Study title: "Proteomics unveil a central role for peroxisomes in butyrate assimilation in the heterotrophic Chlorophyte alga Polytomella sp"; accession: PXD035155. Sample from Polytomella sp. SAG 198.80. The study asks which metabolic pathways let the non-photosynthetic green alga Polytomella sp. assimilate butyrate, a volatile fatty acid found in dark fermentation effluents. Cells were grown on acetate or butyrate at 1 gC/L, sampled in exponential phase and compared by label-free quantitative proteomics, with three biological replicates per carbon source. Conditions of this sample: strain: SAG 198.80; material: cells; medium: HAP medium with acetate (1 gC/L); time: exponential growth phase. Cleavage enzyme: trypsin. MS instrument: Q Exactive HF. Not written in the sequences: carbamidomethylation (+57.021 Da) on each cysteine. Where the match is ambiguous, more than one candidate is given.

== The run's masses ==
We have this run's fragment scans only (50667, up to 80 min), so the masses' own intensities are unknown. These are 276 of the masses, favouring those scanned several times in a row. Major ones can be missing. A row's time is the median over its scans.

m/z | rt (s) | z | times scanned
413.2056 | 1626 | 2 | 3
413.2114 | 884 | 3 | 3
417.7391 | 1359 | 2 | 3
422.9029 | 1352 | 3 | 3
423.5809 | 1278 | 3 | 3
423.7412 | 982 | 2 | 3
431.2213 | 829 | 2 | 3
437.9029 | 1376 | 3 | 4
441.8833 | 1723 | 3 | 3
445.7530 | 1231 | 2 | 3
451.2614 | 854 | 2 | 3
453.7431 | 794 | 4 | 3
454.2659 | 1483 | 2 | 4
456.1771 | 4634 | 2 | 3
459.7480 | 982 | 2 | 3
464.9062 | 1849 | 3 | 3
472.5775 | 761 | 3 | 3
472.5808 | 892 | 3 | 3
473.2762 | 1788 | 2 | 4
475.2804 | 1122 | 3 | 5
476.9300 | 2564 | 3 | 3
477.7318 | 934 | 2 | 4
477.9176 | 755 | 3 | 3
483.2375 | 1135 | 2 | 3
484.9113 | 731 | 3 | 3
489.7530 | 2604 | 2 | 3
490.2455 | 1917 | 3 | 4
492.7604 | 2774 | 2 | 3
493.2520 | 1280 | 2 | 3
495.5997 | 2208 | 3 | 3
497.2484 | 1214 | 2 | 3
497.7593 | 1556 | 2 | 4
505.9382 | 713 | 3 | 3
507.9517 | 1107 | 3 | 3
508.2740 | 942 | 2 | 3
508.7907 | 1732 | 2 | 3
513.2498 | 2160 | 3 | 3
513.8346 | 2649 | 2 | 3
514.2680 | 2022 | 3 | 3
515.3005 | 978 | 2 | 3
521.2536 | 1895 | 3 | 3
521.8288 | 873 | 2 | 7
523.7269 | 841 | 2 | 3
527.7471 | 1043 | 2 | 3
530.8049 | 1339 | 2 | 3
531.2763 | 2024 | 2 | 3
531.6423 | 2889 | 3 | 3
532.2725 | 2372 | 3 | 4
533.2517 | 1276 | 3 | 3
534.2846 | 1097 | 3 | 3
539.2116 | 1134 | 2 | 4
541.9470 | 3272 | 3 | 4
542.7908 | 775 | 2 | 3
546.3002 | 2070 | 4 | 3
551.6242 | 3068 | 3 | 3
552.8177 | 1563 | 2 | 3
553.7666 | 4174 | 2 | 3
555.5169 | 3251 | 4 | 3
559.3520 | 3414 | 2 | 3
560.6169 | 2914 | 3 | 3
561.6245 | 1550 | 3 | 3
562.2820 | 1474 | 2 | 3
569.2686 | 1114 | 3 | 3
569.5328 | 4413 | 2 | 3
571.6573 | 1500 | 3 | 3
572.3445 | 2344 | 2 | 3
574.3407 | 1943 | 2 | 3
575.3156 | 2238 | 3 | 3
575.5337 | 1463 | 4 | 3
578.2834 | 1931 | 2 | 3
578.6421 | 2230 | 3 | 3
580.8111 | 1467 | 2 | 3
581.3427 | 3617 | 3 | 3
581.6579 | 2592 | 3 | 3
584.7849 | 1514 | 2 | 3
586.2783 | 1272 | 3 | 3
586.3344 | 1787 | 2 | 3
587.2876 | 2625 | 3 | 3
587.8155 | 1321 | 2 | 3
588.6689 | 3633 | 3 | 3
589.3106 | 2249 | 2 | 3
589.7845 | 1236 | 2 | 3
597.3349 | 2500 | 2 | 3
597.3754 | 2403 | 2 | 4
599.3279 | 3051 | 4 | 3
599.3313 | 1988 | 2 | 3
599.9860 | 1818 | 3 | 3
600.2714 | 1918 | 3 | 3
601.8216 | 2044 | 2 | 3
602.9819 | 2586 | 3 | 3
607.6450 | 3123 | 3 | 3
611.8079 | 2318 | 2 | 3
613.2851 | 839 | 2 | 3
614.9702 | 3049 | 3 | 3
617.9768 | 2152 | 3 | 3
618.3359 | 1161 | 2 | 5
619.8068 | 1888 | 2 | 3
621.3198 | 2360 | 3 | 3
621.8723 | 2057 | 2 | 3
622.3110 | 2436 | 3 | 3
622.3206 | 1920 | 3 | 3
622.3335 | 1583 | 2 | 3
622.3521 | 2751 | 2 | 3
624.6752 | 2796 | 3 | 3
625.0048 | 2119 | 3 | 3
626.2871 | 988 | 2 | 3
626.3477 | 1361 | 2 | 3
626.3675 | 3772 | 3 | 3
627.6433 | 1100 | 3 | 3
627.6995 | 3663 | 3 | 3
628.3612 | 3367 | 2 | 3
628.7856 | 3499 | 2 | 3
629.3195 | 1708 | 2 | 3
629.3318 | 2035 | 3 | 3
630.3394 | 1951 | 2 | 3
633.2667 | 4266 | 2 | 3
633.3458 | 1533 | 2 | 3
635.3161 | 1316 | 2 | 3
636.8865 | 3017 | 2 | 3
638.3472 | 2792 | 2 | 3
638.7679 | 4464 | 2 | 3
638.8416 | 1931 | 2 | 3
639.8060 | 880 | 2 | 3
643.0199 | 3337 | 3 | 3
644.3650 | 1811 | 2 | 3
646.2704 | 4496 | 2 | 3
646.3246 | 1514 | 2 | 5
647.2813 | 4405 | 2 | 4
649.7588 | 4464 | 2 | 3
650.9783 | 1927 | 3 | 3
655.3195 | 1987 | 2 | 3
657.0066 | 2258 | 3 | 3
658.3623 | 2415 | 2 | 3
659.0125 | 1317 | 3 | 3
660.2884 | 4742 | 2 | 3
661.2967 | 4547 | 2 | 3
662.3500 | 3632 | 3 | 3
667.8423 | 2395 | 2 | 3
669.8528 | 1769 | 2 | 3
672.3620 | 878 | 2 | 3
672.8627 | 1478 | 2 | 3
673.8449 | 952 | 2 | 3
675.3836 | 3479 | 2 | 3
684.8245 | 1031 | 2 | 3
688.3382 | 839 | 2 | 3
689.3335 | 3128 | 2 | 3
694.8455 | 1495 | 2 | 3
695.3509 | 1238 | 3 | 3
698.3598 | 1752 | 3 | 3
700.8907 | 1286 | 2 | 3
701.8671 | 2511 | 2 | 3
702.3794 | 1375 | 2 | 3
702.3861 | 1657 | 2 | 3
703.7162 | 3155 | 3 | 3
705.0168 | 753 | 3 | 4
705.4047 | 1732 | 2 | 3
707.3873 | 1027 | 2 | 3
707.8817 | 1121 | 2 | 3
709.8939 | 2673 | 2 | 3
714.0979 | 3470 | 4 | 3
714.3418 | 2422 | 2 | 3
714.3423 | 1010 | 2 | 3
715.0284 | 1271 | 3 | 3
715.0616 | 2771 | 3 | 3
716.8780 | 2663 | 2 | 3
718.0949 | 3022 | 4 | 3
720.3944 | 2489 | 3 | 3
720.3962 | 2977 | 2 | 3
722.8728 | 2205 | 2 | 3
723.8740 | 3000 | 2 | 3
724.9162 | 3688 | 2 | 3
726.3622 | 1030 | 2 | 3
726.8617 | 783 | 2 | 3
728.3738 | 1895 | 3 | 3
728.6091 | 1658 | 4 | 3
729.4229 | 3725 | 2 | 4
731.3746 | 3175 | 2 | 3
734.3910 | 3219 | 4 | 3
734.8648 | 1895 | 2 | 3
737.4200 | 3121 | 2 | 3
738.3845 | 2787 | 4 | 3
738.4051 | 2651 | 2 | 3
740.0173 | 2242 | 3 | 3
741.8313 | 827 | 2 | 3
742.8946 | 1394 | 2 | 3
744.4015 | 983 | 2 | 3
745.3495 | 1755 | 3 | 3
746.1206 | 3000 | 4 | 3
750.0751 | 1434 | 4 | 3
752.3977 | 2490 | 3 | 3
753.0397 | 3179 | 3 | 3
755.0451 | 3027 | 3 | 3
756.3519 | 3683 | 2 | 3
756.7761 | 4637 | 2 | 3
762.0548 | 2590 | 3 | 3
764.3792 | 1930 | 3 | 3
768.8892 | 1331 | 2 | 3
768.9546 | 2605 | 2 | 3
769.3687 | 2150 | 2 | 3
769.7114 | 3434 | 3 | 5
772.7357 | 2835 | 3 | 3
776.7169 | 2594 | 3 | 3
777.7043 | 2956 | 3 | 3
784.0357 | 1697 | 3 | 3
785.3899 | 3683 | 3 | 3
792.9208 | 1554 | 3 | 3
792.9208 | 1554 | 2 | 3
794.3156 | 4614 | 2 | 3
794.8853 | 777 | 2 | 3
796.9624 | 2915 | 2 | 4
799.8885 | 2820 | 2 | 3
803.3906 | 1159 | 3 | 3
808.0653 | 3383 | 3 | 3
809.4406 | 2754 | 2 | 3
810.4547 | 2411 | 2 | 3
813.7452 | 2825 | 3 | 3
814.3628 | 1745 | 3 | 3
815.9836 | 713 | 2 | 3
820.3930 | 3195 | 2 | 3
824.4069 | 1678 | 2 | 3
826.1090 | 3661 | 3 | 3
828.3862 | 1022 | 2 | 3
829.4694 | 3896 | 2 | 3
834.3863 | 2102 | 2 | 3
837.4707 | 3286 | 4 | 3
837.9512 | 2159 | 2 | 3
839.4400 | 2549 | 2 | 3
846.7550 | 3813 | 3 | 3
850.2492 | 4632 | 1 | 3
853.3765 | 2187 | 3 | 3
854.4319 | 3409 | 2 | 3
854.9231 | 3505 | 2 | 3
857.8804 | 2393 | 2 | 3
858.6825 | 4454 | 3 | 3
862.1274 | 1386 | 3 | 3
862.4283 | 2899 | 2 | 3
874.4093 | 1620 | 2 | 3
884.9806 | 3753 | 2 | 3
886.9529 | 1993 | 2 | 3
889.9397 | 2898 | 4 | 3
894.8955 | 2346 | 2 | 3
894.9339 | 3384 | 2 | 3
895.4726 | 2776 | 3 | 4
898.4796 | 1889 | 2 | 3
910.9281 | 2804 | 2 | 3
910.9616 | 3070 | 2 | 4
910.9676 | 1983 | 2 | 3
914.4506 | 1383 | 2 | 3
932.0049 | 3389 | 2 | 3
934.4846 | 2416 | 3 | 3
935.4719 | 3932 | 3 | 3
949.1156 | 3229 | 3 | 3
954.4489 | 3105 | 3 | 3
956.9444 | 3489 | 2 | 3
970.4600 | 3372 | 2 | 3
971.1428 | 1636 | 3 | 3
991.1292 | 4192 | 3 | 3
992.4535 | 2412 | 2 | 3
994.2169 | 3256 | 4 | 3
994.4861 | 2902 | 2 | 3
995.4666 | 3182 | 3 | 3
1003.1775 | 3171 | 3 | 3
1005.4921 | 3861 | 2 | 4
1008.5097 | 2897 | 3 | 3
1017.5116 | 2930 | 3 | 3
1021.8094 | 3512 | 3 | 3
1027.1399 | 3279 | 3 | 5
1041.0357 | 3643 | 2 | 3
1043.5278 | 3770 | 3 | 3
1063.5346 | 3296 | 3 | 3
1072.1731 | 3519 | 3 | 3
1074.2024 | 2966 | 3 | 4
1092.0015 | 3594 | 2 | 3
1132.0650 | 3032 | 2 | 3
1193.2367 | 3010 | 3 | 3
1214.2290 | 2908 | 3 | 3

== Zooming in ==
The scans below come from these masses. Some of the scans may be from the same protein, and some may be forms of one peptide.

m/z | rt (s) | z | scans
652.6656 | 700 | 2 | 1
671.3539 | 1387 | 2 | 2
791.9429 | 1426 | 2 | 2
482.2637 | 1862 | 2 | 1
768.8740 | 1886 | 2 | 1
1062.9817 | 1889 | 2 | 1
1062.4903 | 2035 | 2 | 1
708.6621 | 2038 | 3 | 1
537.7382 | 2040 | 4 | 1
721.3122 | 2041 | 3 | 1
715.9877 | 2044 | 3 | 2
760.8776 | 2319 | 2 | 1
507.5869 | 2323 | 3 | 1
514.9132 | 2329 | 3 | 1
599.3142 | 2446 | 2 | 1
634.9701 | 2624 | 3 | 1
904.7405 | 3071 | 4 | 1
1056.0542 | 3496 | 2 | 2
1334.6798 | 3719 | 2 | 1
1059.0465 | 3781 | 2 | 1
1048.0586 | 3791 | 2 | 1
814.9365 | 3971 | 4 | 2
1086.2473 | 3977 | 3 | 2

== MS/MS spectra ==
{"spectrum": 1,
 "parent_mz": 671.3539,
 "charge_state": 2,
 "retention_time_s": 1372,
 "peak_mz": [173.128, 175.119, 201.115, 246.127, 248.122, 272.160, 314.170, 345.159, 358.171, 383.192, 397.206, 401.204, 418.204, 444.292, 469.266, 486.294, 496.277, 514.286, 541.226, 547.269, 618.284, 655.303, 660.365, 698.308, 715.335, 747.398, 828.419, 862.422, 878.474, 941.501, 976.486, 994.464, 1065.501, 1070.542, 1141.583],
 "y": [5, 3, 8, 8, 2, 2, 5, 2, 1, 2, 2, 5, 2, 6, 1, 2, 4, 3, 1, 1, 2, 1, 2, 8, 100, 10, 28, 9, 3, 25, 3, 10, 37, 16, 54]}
Assignments: 173.128 = a2 | 175.119 = y1 | 272.160 = b3 | 314.170 = internal AEL | 358.171 = y6++ | 383.192 = b4-H2O | 401.204 = b4 | 418.204 = y3 | 486.294 = a5 | 496.277 = b5-H2O | 514.286 = b5 | 541.226 = internal PAEQD | 618.284 = y5 | 698.308 = y6-NH3 | 715.335 = y6 | 828.419 = y7 | 941.501 = y8 | 1070.542 = y9 | 1141.583 = y10
Leading candidate: TVAELIPAEQDR
Est. probability: 99%
Alternatives: none

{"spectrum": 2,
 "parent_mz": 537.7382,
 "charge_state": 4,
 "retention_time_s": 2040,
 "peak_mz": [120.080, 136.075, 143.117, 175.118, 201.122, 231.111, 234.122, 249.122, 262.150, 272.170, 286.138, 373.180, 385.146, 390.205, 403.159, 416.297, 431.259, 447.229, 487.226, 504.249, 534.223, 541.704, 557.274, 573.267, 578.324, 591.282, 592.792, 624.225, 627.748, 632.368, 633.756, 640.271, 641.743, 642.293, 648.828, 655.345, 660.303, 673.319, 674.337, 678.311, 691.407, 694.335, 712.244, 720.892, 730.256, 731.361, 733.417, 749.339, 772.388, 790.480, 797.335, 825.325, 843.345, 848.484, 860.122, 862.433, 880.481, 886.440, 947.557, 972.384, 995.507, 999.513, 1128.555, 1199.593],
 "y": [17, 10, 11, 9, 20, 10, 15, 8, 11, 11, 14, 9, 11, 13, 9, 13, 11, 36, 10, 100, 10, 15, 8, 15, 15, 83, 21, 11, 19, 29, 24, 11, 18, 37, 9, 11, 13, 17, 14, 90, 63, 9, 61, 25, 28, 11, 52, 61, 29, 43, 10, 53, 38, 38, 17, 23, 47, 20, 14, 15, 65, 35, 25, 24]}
Assignments: 120.080 = imm F | 175.118 = y1 | 201.122 = internal SI | 249.122 = a2 | 262.150 = y2 | 373.180 = y3-NH3 | 390.205 = y3 | 403.159 = b4-H2O | 447.229 = y4 | 487.226 = y5-NH3 | 504.249 = y5 | 573.267 = b6-H2O | 660.303 = y7-H2O | 678.311 = y7 | 712.244 = b7-H2O | 730.256 = b7 | 825.325 = b8-H2O | 843.345 = b8 | 862.433 = y9 | 972.384 = b9
Leading candidate: EFGSIGDIENAEIASSGGQSR, carrying an aluminium ion in place of three protons (+23.958 Da) at an undetermined site
Est. probability: 90%
Alternatives: none

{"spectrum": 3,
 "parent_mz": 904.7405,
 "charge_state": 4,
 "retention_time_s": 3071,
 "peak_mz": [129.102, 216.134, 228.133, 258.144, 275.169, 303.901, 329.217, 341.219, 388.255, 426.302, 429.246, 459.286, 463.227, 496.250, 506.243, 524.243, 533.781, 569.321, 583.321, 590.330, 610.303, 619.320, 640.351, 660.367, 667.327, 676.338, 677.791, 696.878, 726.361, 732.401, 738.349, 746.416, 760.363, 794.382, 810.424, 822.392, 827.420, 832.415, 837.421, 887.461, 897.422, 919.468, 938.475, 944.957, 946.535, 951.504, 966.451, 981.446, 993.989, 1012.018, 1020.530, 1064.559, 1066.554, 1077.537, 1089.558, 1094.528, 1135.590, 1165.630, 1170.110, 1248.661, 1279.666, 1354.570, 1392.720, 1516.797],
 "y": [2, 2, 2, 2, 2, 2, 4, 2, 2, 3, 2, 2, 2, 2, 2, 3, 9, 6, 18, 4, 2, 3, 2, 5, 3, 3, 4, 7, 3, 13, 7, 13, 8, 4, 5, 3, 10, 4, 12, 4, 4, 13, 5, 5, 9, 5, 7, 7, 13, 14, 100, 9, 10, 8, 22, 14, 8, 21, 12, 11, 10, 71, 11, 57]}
Assignments: 129.102 = y1-H2O | 216.134 = b2 | 228.133 = internal QV | 258.144 = y2-NH3 | 275.169 = y2 | 329.217 = b3 | 341.219 = internal QVI | 388.255 = y3 | 459.286 = y4 | 463.227 = internal PEHV | 524.243 = internal PTSTH | 533.781 = b9++ | 583.321 = b10++ | 590.330 = y5 | 696.878 = b12++ | 732.401 = b13++ | 738.349 = internal PEHVFQ | 746.416 = y7 | 810.424 = b22+++ | 946.535 = y9 | 1012.018 = y19-NH3++ | 1020.530 = y19++ | 1066.554 = b9 | 1165.630 = b10 | 1516.797 = y14
Leading candidate: SKIPEHVFQVINALPTSTHPMTQLSIGVMALQK
Est. probability: 90%
Alternatives: none

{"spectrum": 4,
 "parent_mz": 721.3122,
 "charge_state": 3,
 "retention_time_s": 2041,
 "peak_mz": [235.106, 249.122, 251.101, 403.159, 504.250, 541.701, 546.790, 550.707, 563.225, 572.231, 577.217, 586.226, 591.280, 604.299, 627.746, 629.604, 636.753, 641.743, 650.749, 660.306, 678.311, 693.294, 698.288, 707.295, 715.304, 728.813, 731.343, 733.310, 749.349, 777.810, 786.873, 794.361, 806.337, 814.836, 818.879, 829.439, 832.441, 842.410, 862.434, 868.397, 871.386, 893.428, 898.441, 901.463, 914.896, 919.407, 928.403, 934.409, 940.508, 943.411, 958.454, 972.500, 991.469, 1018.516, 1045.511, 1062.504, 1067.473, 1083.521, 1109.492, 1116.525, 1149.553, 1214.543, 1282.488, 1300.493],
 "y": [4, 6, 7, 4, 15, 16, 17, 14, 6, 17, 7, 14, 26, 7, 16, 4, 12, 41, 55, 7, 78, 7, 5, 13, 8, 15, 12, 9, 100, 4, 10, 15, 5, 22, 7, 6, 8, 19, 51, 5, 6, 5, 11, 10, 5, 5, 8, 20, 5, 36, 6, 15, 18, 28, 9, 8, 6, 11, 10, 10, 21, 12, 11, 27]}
Compared with scan 2, this peptide measures about 13.99 Da heavier. Recurring here: that scan's y5, y7 and y9.
Assignments: 249.122 = a2 | 403.159 = b4-H2O | 504.250 = y5 | 591.280 = b6 | 660.306 = y7-H2O | 678.311 = y7 | 715.304 = p-H2O+++ | 728.813 = y14++ | 731.343 = y8-H2O | 749.349 = y8 | 777.810 = y15-NH3++ | 806.337 = y16-NH3++ | 814.836 = y16++ | 862.434 = y9 | 871.386 = y17++ | 914.896 = y18++ | 934.409 = y19-H2O++ | 943.411 = y19++ | 991.469 = y10 | 1062.504 = y11 | 1282.488 = b12-H2O | 1300.493 = b12
Leading candidate: EFGSIGDIENAEIASSGGQSR plus a calcium ion in place of two protons (+37.947 Da), site not determined
Est. probability: 90%
Alternatives: none

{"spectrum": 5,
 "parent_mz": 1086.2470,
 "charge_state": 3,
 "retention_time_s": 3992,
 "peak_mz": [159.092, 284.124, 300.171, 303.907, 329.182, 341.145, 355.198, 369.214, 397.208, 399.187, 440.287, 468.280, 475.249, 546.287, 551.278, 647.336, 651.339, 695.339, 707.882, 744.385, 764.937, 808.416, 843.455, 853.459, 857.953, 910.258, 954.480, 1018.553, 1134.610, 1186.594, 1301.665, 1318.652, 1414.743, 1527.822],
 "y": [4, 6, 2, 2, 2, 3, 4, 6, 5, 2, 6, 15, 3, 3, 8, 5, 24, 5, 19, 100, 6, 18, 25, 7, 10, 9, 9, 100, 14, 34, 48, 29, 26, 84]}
Assignments: 159.092 = imm W | 284.124 = internal GEP | 300.171 = internal LW | 329.182 = y3-NH3 | 341.145 = internal PGGE | 355.198 = internal PSAV | 369.214 = b4 | 397.208 = internal GEPI | 399.187 = internal PTAE | 440.287 = a5 | 468.280 = b5 | 475.249 = y4 | 546.287 = y5 | 551.278 = internal PGGEPI | 647.336 = y6 | 744.385 = y7 | 808.416 = b9 | 843.455 = y8 | 954.480 = y9-NH3 | 1018.553 = b11 | 1186.594 = y11 | 1301.665 = b14 | 1414.743 = b15 | 1527.822 = b16
Leading candidate: LPSAVPGGEPIPEGLLWLLMTNQVPTAEQAK
Est. probability: 85%
Alternatives: something else (15%)

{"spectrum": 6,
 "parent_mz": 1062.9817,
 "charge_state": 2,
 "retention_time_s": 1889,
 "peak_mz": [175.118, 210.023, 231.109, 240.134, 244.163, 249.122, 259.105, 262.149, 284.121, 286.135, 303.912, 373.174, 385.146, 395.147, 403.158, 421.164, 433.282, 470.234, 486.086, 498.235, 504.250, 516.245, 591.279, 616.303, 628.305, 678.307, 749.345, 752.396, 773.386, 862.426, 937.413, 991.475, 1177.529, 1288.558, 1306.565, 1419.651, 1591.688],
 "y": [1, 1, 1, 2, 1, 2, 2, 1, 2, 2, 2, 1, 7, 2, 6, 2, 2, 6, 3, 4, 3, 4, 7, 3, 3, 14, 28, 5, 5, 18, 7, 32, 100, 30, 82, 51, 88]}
Relative to scan 2, the neutral mass is about 22.97 Da lighter. The peaks in common include scan 2's y1, y2, y5, y7 and y9.
Assignments: 175.118 = y1 | 249.122 = a2 | 259.105 = b2-H2O | 262.149 = y2 | 286.135 = internal IGD | 373.174 = y3-NH3 | 403.158 = b4-H2O | 421.164 = b4 | 504.250 = y5 | 516.245 = b5-H2O | 591.279 = b6 | 678.307 = y7 | 749.345 = y8 | 862.426 = y9 | 991.475 = y10 | 1177.529 = y12 | 1288.558 = y13-H2O | 1306.565 = y13 | 1419.651 = y14 | 1591.688 = y16
Leading candidate: EFGSIGDIEN(deam)AEIASSGGQSR
Est. probability: 95%
Alternatives: none

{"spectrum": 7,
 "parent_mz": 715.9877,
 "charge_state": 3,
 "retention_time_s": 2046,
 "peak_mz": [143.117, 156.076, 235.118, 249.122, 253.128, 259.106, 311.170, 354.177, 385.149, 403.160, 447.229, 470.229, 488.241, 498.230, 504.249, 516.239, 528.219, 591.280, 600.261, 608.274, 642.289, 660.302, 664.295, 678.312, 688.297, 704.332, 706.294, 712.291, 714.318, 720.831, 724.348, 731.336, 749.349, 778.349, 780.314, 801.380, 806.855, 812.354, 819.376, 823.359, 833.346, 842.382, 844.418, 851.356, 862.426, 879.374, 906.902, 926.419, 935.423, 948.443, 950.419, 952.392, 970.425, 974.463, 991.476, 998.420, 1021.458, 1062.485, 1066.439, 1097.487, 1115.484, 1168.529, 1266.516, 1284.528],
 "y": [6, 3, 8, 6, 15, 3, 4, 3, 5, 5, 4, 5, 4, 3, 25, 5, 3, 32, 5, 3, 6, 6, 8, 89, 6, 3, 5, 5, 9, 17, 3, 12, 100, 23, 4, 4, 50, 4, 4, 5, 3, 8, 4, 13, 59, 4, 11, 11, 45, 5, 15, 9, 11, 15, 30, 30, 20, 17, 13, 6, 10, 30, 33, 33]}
Relative to scan 2, the neutral mass is about 1.98 Da lighter. Shared peaks include that scan's y4, y5, y7 and y9.
Assignments: 249.122 = a2 | 259.106 = b2-H2O | 403.160 = b4-H2O | 447.229 = y4 | 498.230 = y10-H2O++ | 504.249 = y5 | 516.239 = b5-H2O | 591.280 = b6 | 660.302 = y7-H2O | 664.295 = y13++ | 678.312 = y7 | 688.297 = b7-H2O | 706.294 = b7 | 720.831 = y14++ | 731.336 = y8-H2O | 749.349 = y8 | 778.349 = y15++ | 801.380 = b8-H2O | 806.855 = y16++ | 819.376 = b8 | 844.418 = y9-H2O | 862.426 = y9 | 906.902 = y18++ | 926.419 = y19-H2O++ | 935.423 = y19++ | 948.443 = b9 | 1062.485 = b10 | 1115.484 = b11-H2O | 1266.516 = b12-H2O | 1284.528 = b12
Leading candidate: EFGSIGDIENAEIASSGGQSR, carrying a sodium ion in place of a proton (+21.982 Da) at an undetermined site
Est. probability: 90%
Alternatives: none

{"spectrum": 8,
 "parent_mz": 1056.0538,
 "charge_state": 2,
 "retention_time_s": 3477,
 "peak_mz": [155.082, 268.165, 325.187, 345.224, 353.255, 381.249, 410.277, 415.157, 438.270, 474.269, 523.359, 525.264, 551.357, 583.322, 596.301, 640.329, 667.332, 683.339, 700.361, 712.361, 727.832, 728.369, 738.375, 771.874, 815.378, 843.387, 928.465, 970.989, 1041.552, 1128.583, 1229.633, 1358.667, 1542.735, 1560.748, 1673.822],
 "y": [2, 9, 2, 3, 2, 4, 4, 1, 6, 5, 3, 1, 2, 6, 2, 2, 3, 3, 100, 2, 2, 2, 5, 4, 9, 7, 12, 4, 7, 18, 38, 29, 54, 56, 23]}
Assignments: 155.082 = internal PG | 268.165 = b3 | 325.187 = b4 | 345.224 = y3 | 381.249 = internal IPGL | 410.277 = a5 | 438.270 = b5 | 474.269 = y4 | 523.359 = a6 | 551.357 = b6 | 583.322 = internal PGLLW(ox) | 683.339 = y6-NH3 | 700.361 = y6 | 712.361 = internal PGLLW(ox)E | 771.874 = y13-H2O++ | 815.378 = y7 | 928.465 = y8 | 970.989 = y17++ | 1041.552 = y9 | 1128.583 = y10 | 1229.633 = y11 | 1358.667 = y12 | 1542.735 = y13-H2O | 1560.748 = y13 | 1673.822 = y14
Leading candidate: GIPGLLW(ox)ETSLLDPEEGIR
Est. probability: 90%
Alternatives: none

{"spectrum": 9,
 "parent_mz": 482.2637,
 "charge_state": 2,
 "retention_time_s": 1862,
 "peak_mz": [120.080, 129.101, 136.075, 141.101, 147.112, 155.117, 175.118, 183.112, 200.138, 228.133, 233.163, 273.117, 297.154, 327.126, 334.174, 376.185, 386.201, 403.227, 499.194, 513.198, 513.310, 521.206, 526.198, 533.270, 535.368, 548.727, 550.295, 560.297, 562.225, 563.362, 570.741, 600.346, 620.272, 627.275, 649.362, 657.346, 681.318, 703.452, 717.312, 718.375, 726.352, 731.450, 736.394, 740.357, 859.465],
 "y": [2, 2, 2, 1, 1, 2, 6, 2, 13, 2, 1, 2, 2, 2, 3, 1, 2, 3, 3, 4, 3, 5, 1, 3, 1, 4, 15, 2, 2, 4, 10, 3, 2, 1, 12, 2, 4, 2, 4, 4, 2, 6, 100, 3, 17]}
Assignments: 120.080 = imm F | 175.118 = y1 | 200.138 = a2 | 228.133 = b2 | 273.117 = y2-NH3 | 297.154 = b3-H2O | 334.174 = internal SVF | 376.185 = internal FLD | 386.201 = y3-NH3 | 403.227 = y3 | 533.270 = y4-NH3 | 550.295 = y4 | 649.362 = y5 | 736.394 = y6
Leading candidate: NISVFLDR
Est. probability: 99%
Alternatives: none

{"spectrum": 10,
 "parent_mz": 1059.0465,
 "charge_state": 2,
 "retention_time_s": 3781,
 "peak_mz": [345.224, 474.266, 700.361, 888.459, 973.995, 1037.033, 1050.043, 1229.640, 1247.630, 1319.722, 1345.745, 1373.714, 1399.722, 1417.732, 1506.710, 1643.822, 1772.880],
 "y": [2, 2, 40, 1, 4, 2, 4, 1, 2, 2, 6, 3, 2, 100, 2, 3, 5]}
Assignments: 345.224 = y3 | 474.266 = y4 | 700.361 = y6 | 888.459 = b8 | 973.995 = y17++ | 1050.043 = p-H2O++ | 1229.640 = y11 | 1399.722 = b13-H2O | 1417.732 = b13 | 1643.822 = b15 | 1772.880 = b16
Leading candidate: GIPGLLWETSLLDPEEGIR with a sodium ion in place of a proton (+21.982 Da) (unlocalised)
Est. probability: 40%
Alternatives: something else (60%)

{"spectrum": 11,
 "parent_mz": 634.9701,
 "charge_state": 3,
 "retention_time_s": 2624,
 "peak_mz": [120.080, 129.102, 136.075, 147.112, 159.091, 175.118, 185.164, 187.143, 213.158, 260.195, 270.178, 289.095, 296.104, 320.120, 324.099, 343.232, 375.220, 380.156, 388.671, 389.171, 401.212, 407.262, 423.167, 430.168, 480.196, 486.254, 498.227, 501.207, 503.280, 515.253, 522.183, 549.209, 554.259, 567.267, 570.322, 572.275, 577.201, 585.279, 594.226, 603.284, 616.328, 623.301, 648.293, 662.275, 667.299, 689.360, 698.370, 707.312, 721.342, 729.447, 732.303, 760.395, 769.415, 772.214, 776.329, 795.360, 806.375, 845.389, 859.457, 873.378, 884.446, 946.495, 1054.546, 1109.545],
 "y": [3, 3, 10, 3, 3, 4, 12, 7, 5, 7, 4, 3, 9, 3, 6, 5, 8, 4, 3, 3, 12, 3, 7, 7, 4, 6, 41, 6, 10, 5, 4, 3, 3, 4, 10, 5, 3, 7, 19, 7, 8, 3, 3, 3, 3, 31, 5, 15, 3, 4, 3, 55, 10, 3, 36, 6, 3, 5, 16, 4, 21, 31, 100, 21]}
Assignments: 129.102 = y1-H2O | 136.075 = imm Y | 147.112 = y1 | 159.091 = imm W | 260.195 = y2 | 296.104 = a2 | 324.099 = b2 | 375.220 = y3 | 423.167 = b3 | 430.168 = internal WQD | 486.254 = y4-NH3 | 501.207 = internal AWQD | 503.280 = y4 | 577.201 = b5-NH3 | 594.226 = b5 | 689.360 = y5 | 707.312 = b6 | 760.395 = y6 | 776.329 = b7-H2O | 859.457 = y7 | 946.495 = y8 | 1109.545 = y9
Leading candidate: CYVGNLSYSVAWQDLK
Est. probability: 99%
Alternatives: none

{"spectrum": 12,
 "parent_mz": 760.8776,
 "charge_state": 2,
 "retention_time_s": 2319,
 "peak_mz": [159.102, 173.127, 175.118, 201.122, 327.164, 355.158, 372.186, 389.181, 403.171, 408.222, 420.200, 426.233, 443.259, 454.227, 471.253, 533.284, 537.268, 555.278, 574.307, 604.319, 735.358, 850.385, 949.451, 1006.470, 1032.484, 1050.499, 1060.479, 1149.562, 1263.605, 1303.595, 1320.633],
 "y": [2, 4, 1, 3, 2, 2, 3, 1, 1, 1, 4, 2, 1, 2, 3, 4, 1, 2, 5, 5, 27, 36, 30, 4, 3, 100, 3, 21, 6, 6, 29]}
Assignments: 173.127 = a2 | 175.118 = y1 | 201.122 = b2 | 355.158 = b4-NH3 | 372.186 = b4 | 403.171 = y4-NH3 | 420.200 = y4 | 443.259 = a5 | 454.227 = b5-NH3 | 471.253 = b5 | 533.284 = y5 | 555.278 = b6-NH3 | 604.319 = y6 | 735.358 = y7 | 850.385 = y8 | 949.451 = y9 | 1032.484 = y10-H2O | 1050.499 = y10 | 1149.562 = y11 | 1263.605 = y12 | 1303.595 = y13-NH3 | 1320.633 = y13
Leading candidate: SLGNVTVDMAIGGMR
Est. probability: 99%
Alternatives: none

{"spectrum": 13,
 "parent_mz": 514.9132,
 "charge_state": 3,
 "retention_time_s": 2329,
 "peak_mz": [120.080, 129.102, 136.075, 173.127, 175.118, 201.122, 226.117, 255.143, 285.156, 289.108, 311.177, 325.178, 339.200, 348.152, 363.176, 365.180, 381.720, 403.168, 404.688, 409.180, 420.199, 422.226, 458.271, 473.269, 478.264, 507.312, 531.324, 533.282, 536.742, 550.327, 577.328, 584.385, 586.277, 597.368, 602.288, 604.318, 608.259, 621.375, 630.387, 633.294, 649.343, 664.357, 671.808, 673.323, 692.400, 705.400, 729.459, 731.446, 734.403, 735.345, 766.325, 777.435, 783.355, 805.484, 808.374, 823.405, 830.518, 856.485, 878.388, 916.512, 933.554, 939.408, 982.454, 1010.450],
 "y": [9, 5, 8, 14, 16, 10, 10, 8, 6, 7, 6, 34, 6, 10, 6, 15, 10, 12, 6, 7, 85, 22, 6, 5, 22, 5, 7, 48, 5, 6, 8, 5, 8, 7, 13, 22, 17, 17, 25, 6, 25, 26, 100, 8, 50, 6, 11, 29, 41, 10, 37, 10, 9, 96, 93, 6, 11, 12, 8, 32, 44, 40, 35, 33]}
Compared with scan 12, the neutral mass is about 21.98 Da heavier. The peaks in common include scan 12's b2, y1, y4, y5 and y6.
Assignments: 173.127 = a2 | 175.118 = y1 | 201.122 = b2 | 363.176 = y3 | 403.168 = y4-NH3 | 420.199 = y4 | 533.282 = y5 | 536.742 = y10++ | 586.277 = y11++ | 604.318 = y6 | 671.808 = y13++ | 808.374 = b8 | 939.408 = b9 | 982.454 = a10 | 1010.450 = b10
Leading candidate: SLGNVTVDMAIGGMR with a sodium ion in place of a proton (+21.982 Da); the site is not settled
Est. probability: 90%
Alternatives: none

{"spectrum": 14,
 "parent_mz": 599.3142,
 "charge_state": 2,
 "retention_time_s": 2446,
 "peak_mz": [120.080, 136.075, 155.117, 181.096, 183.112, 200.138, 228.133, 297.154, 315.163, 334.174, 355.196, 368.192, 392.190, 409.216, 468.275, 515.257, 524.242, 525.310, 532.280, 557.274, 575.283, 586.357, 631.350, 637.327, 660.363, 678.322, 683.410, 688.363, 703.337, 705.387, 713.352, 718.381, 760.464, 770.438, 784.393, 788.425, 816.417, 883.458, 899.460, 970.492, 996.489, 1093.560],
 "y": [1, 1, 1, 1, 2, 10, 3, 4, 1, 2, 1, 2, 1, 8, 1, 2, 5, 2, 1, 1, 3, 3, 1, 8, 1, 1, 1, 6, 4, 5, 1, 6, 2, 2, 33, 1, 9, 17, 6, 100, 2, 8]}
Compared with scan 9, this peptide measures about 234.10 Da heavier. Shared peaks include scan 9's b2. Moved by the same mass: scan 9's y1 to 409.216 (y3 here), y3 to 637.327 (y5 here), y4 to 784.393 (y6 here), y5 to 883.458 (y7 here), y6 to 970.492 (y8 here).
Assignments: 120.080 = imm F | 136.075 = imm Y | 200.138 = a2 | 228.133 = b2 | 297.154 = b3-H2O | 315.163 = b3 | 334.174 = internal SVF | 392.190 = y3-NH3 | 409.216 = y3 | 524.242 = y4 | 532.280 = internal FLDR | 637.327 = y5 | 784.393 = y6 | 883.458 = y7 | 970.492 = y8
Leading candidate: NISVFLDRYA
Est. probability: 99%
Alternatives: none

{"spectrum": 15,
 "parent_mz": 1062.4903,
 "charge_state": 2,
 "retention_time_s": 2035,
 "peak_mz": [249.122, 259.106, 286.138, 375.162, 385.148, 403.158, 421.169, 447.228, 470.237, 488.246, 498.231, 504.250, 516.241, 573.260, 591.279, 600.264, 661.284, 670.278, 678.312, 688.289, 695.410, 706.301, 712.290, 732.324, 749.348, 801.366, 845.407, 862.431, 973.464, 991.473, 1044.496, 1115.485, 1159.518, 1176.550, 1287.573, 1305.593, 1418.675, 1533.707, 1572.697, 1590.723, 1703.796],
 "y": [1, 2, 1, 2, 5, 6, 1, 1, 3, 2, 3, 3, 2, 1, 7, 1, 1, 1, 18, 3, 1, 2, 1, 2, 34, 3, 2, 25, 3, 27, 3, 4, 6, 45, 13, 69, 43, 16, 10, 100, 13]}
Relative to scan 6, this peptide measures about 0.98 Da lighter. Recurring here: that scan's b4, y5, y7, y8, y9 and y10. Shifted by that mass: that scan's y12 to 1176.550, y13 to 1305.593, y14 to 1418.675, y16 to 1590.723.
Assignments: 249.122 = a2 | 259.106 = b2-H2O | 286.138 = internal IGD | 403.158 = b4-H2O | 421.169 = b4 | 447.228 = y4 | 504.250 = y5 | 516.241 = b5-H2O | 573.260 = b6-H2O | 661.284 = y7-NH3 | 678.312 = y7 | 688.289 = b7-H2O | 706.301 = b7 | 732.324 = y8-NH3 | 749.348 = y8 | 801.366 = b8-H2O | 845.407 = y9-NH3 | 862.431 = y9 | 973.464 = y10-H2O | 991.473 = y10 | 1044.496 = y11-H2O | 1115.485 = b11-H2O | 1159.518 = y12-NH3 | 1176.550 = y12 | 1287.573 = y13-H2O | 1305.593 = y13 | 1418.675 = y14 | 1533.707 = b15 | 1590.723 = y16 | 1703.796 = y17
Leading candidate: EFGSIGDIENAEIASSGGQSR
Est. probability: 99%
Alternatives: none

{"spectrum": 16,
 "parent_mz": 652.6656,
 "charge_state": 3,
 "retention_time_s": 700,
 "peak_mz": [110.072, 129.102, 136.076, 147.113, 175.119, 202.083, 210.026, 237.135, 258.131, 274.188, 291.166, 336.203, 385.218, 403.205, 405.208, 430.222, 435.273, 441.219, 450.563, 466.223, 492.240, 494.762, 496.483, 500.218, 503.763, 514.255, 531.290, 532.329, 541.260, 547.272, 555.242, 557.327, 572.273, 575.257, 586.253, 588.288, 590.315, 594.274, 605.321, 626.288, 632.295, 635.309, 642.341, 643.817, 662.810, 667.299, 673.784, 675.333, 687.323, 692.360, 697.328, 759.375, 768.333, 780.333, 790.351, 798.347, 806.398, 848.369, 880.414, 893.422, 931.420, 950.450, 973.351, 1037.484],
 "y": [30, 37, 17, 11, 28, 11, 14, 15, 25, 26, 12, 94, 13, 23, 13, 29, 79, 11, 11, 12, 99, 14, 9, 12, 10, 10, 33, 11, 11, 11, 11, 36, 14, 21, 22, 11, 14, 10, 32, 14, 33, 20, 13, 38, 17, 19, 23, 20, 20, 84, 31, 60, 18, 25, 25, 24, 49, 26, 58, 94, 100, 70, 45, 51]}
Assignments: 110.072 = imm H | 129.102 = y1-H2O | 147.113 = y1 | 202.083 = internal SN | 237.135 = internal VH | 291.166 = y3 | 336.203 = b3 | 405.208 = y4 | 435.273 = b4 | 492.240 = y5 | 494.762 = b10-H2O++ | 503.763 = b10++ | 532.329 = b5 | 605.321 = y6 | 675.333 = y7-NH3 | 692.360 = y7 | 806.398 = y8 | 893.422 = y9 | 950.450 = y10 | 1037.484 = y11
Leading candidate: VVHVPVSSNSGSNSISNSGK
Est. probability: 99%
Alternatives: none

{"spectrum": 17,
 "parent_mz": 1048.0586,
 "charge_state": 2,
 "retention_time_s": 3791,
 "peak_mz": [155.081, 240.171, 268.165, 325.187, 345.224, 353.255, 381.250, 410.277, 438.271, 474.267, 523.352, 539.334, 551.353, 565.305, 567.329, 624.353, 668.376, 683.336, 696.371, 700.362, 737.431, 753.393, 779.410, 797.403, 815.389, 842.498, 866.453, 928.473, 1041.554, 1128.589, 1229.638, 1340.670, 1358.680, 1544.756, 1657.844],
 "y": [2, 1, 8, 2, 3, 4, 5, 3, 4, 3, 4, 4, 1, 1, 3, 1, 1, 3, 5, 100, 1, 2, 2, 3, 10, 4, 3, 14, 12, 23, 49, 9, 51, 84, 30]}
Relative to scan 8, the neutral mass is about 15.99 Da lighter. The peaks in common include that scan's y4, y6, y7, y8, y9, y10, y11 and y12. Shifted by that mass: that scan's y13 to 1544.756, y14 to 1657.844.
Assignments: 155.081 = internal PG | 240.171 = a3 | 268.165 = b3 | 325.187 = b4 | 345.224 = y3 | 381.250 = internal IPGL | 410.277 = a5 | 438.271 = b5 | 474.267 = y4 | 551.353 = b6 | 567.329 = internal PGLLW | 683.336 = y6-NH3 | 696.371 = internal PGLLWE | 700.362 = y6 | 737.431 = b7 | 815.389 = y7 | 928.473 = y8 | 1041.554 = y9 | 1128.589 = y10 | 1229.638 = y11 | 1340.670 = y12-H2O | 1358.680 = y12 | 1544.756 = y13 | 1657.844 = y14
Leading candidate: GIPGLLWETSLLDPEEGIR
Est. probability: 99%
Alternatives: none

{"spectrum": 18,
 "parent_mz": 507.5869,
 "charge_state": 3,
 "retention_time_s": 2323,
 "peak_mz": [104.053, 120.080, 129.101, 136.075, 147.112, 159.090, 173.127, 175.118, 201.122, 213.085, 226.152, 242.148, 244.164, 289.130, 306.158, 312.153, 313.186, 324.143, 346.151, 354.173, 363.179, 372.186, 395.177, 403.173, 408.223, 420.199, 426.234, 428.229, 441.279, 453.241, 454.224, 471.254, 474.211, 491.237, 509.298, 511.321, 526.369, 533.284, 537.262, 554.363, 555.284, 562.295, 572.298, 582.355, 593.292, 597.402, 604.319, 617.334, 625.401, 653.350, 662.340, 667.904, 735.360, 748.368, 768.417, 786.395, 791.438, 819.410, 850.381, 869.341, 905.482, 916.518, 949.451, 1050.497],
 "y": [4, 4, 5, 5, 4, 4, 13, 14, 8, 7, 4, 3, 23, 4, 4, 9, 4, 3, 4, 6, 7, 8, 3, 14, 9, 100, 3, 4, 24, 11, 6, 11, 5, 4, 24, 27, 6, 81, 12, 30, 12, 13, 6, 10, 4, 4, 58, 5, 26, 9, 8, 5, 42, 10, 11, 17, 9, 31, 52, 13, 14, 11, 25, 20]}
Same neutral mass as scan 12, at another charge and at about the same time. Recurring here: scan 12's y1, y4, y5, y6, y7, y8, y9 and y10.
Assignments: 104.053 = imm M | 173.127 = a2 | 175.118 = y1 | 201.122 = b2 | 242.148 = internal AIG | 289.130 = y2-NH3 | 306.158 = y2 | 346.151 = y3-NH3 | 354.173 = b4-H2O | 363.179 = y3 | 372.186 = b4 | 403.173 = y4-NH3 | 420.199 = y4 | 453.241 = b5-H2O | 454.224 = b5-NH3 | 471.254 = b5 | 533.284 = y5 | 572.298 = b6 | 604.319 = y6 | 653.350 = b7-H2O | 735.360 = y7 | 786.395 = b8 | 850.381 = y8 | 949.451 = y9 | 1050.497 = y10
Leading candidate: SLGNVTVDMAIGGMR
Est. probability: 99%
Alternatives: none

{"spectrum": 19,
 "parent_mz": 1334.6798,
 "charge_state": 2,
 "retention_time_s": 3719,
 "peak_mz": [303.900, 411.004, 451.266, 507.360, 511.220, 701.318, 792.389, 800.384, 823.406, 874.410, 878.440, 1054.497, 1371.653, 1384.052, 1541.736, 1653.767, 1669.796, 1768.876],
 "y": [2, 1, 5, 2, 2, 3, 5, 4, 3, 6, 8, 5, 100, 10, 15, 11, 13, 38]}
Assignments: 451.266 = y3 | 701.318 = b8 | 792.389 = y6 | 800.384 = b9 | 1371.653 = y11 | 1541.736 = y13 | 1669.796 = y14 | 1768.876 = y15
Leading candidate: NGGSSGLQVVVQGIPFSFTPEDLYR isolated at M+1
Est. probability: 90%
Alternatives: none

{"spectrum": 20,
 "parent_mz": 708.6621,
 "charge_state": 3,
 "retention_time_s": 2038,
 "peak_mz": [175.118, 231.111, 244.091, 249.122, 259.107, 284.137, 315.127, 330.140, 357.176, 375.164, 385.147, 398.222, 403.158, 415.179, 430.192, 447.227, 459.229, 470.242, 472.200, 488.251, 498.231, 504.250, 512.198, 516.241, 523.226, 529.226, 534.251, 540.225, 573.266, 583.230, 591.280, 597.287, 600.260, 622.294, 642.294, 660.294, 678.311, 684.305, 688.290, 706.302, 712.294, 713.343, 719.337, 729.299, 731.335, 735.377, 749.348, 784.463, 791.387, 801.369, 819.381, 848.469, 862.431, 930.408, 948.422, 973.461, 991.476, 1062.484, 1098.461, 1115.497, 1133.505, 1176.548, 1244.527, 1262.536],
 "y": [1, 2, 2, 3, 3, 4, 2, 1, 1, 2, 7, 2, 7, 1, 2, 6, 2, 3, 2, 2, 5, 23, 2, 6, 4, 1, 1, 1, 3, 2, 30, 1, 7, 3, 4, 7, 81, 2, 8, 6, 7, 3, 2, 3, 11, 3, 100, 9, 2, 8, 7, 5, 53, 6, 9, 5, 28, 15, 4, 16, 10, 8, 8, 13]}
The same neutral mass as scan 15, at another charge and at about the same time. Shared peaks include that scan's b7, y4, y5, y7, y8, y9, y10 and y12.
Assignments: 175.118 = y1 | 244.091 = internal EN | 249.122 = a2 | 259.107 = b2-H2O | 315.127 = internal ENA | 330.140 = internal SGGQ | 357.176 = internal IEN | 403.158 = b4-H2O | 415.179 = internal GDIE | 447.227 = y4 | 472.200 = internal DIEN | 504.250 = y5 | 516.241 = b5-H2O | 534.251 = b5 | 573.266 = b6-H2O | 591.280 = b6 | 660.294 = y7-H2O | 678.311 = y7 | 688.290 = b7-H2O | 706.302 = b7 | 731.335 = y8-H2O | 749.348 = y8 | 791.387 = a8 | 801.369 = b8-H2O | 819.381 = b8 | 862.431 = y9 | 930.408 = b9-H2O | 948.422 = b9 | 973.461 = y10-H2O | 991.476 = y10 | 1062.484 = p++ | 1115.497 = b11-H2O | 1133.505 = b11 | 1176.548 = y12 | 1244.527 = b12-H2O | 1262.536 = b12
Leading candidate: EFGSIGDIENAEIASSGGQSR
Est. probability: 99%
Alternatives: none

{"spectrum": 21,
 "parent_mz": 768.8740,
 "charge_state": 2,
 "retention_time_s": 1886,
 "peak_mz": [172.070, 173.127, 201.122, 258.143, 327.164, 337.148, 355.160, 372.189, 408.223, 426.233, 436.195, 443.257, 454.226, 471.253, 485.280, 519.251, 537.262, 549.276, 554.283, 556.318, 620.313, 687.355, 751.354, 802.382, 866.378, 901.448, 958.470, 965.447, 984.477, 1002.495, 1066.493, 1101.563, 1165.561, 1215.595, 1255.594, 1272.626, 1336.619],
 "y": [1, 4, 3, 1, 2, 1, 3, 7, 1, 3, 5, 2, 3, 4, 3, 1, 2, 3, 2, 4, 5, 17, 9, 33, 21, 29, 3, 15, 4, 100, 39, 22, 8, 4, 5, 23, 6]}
Against scan 12, the neutral mass is about 15.99 Da heavier. Shared peaks include scan 12's b2, b4 and b5. Moved by the same mass: that scan's y4 to 436.195, y5 to 549.276, y6 to 620.313, y7 to 751.354, y8 to 866.378.
Assignments: 172.070 = internal GN | 173.127 = a2 | 201.122 = b2 | 258.143 = b3 | 355.160 = b4-NH3 | 372.189 = b4 | 436.195 = y4 | 443.257 = a5 | 454.226 = b5-NH3 | 471.253 = b5 | 485.280 = y5-CH4SO | 549.276 = y5 | 556.318 = y6-CH4SO | 620.313 = y6 | 687.355 = y7-CH4SO | 751.354 = y7 | 802.382 = y8-CH4SO | 866.378 = y8 | 901.448 = y9-CH4SO | 965.447 = y9 | 1002.495 = y10-CH4SO | 1066.493 = y10 | 1101.563 = b11 | 1165.561 = y11 | 1215.595 = b13 | 1272.626 = y13-CH4SO | 1336.619 = y13
Leading candidate: SLGNVTVDMAIGGM(ox)R
Est. probability: 99%
Alternatives: none

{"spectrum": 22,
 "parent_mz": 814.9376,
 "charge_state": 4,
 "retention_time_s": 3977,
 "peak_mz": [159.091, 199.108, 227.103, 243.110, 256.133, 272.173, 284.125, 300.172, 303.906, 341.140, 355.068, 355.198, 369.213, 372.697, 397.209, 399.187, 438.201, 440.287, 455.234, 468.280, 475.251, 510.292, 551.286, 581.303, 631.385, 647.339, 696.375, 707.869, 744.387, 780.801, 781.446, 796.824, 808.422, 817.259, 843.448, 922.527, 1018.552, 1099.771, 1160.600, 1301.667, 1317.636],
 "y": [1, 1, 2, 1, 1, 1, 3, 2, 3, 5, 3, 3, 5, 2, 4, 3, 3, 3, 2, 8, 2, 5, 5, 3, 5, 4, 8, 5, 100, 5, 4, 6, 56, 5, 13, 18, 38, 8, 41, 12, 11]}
The same neutral mass as scan 5, at another charge and at about the same time. Shared peaks include scan 5's b5, b9, b11, b14, y4, y6, y7 and y8.
Assignments: 159.091 = imm W | 199.108 = internal PT | 227.103 = internal EP | 243.110 = internal NQ | 272.173 = internal LW-CO | 284.125 = internal GEP | 300.172 = internal LW | 355.198 = internal PSAV | 369.213 = b4 | 372.697 = y7++ | 397.209 = internal GEPI | 399.187 = internal PTAE | 440.287 = a5 | 468.280 = b5 | 475.251 = y4 | 510.292 = internal PEGLL | 647.339 = y6 | 744.387 = y7 | 808.422 = b9 | 843.448 = y8 | 1018.552 = b11 | 1301.667 = b14 | 1317.636 = y12
Leading candidate: LPSAVPGGEPIPEGLLWLLMTNQVPTAEQAK
Est. probability: 90%
Alternatives: none

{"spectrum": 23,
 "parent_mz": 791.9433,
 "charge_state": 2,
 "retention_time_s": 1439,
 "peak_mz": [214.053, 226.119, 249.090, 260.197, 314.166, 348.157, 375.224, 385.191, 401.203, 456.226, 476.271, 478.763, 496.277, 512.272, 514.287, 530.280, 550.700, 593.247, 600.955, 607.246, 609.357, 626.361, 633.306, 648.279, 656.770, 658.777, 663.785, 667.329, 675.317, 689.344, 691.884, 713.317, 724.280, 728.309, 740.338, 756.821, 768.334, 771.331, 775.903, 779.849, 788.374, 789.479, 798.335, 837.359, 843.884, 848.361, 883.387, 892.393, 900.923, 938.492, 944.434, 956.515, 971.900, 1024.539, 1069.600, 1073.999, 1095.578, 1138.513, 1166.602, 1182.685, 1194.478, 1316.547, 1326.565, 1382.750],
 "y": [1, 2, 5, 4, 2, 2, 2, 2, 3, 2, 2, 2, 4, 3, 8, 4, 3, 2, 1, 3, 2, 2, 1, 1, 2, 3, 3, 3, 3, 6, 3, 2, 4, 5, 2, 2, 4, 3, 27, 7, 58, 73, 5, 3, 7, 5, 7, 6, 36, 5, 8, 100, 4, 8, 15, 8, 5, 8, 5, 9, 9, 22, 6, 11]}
Relative to scan 1, this peptide measures about 241.18 Da heavier. Shared peaks include scan 1's b4 and b5. Shifted by that mass, divided by the ion's charge: scan 1's y6 to 956.515 (y8 here), y6++ to 478.763 (y8++ here), y7 to 1069.600 (y9 here), y8 to 1182.685 (y10 here), y10 to 1382.750 (y12 here).
Assignments: 260.197 = y2 | 401.203 = b4 | 478.763 = y8++ | 496.277 = b5-H2O | 514.287 = b5 | 609.357 = b6-H2O | 691.884 = y12++ | 956.515 = y8 | 1069.600 = y9 | 1182.685 = y10 | 1382.750 = y12
Leading candidate: TVAELIPAEQDRLK
Est. probability: 90%
Alternatives: none

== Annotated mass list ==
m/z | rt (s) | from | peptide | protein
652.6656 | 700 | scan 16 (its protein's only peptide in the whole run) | VVHVPVSSNSGSNSISNSGK | IMP-specific 5'-nucleotidase 1 (A0A7S0V4P7) (rests on one peptide)
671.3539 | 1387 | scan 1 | TVAELIPAEQDR | Citrate synthase (A0A6U0X887)
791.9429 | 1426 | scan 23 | TVAELIPAEQDRLK | Citrate synthase (A0A6U0X887)
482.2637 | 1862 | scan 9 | NISVFLDR | RRM domain-containing protein (A0A7S0YB34)
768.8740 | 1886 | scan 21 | SLGNVTVDMAIGGM(ox)R | Citrate synthase (A0A6U0X887)
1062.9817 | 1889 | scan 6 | EFGSIGDIEN(deam)AEIASSGGQSR | RRM domain-containing protein (A0A7S0YB34)
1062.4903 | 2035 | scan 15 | EFGSIGDIENAEIASSGGQSR | RRM domain-containing protein (A0A7S0YB34)
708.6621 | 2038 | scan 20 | EFGSIGDIENAEIASSGGQSR | RRM domain-containing protein (A0A7S0YB34)
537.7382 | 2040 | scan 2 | EFGSIGDIENAEIASSGGQSR and an aluminium ion in place of three protons (+23.958 Da), position not fixed by the fragments | RRM domain-containing protein (A0A7S0YB34)
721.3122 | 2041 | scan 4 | EFGSIGDIENAEIASSGGQSR and a calcium ion in place of two protons (+37.947 Da), position not fixed by the fragments | RRM domain-containing protein (A0A7S0YB34)
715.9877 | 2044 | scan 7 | EFGSIGDIENAEIASSGGQSR with a sodium ion in place of a proton (+21.982 Da); the site is not settled | RRM domain-containing protein (A0A7S0YB34)
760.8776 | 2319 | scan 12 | SLGNVTVDMAIGGMR | Citrate synthase (A0A6U0X887)
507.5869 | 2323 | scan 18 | SLGNVTVDMAIGGMR | Citrate synthase (A0A6U0X887)
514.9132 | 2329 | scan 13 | SLGNVTVDMAIGGMR and a sodium ion in place of a proton (+21.982 Da), position not fixed by the fragments | Citrate synthase (A0A6U0X887)
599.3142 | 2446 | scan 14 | NISVFLDRYA | RRM domain-containing protein (A0A7S0YB34)
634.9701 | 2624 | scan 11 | CYVGNLSYSVAWQDLK | RRM domain-containing protein (A0A7S0YB34)
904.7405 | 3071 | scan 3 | SKIPEHVFQVINALPTSTHPMTQLSIGVMALQK | Citrate synthase (A0A6U0X887)
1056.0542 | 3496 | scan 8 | GIPGLLW(ox)ETSLLDPEEGIR | Citrate synthase (A0A6U0X887)
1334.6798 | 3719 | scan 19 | NGGSSGLQVVVQGIPFSFTPEDLYR isolated at M+1 | RRM domain-containing protein (A0A7S0YB34)
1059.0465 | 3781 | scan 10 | GIPGLLWETSLLDPEEGIR with a sodium ion in place of a proton (+21.982 Da); the site is not settled (only a guess) | Citrate synthase (A0A6U0X887), if the peptide is right
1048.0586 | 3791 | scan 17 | GIPGLLWETSLLDPEEGIR | Citrate synthase (A0A6U0X887)
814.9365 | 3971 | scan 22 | LPSAVPGGEPIPEGLLWLLMTNQVPTAEQAK | Citrate synthase (A0A6U0X887)
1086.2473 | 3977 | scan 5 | LPSAVPGGEPIPEGLLWLLMTNQVPTAEQAK | Citrate synthase (A0A6U0X887)

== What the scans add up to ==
- Scans 1, 3, 5, 8, 12, 13, 17, 18, 21, 22 and 23: 6 peptides of Citrate synthase (PPAR00522_LOCUS15355, A0A6U0X887, Polytomella parva). These scans cover residues 38-51, 61-94, 107-137 and 147-179 of its 463 residues. Scan 10 may belong here too.
- Scans 2, 4, 6, 7, 9, 11, 14, 15, 19 and 20: 5 peptides of RRM domain-containing protein (PPAR00522_LOCUS3053, A0A7S0YB34, Polytomella parva). These scans cover residues 13-28, 103-148 and 177-186 of its 186 residues.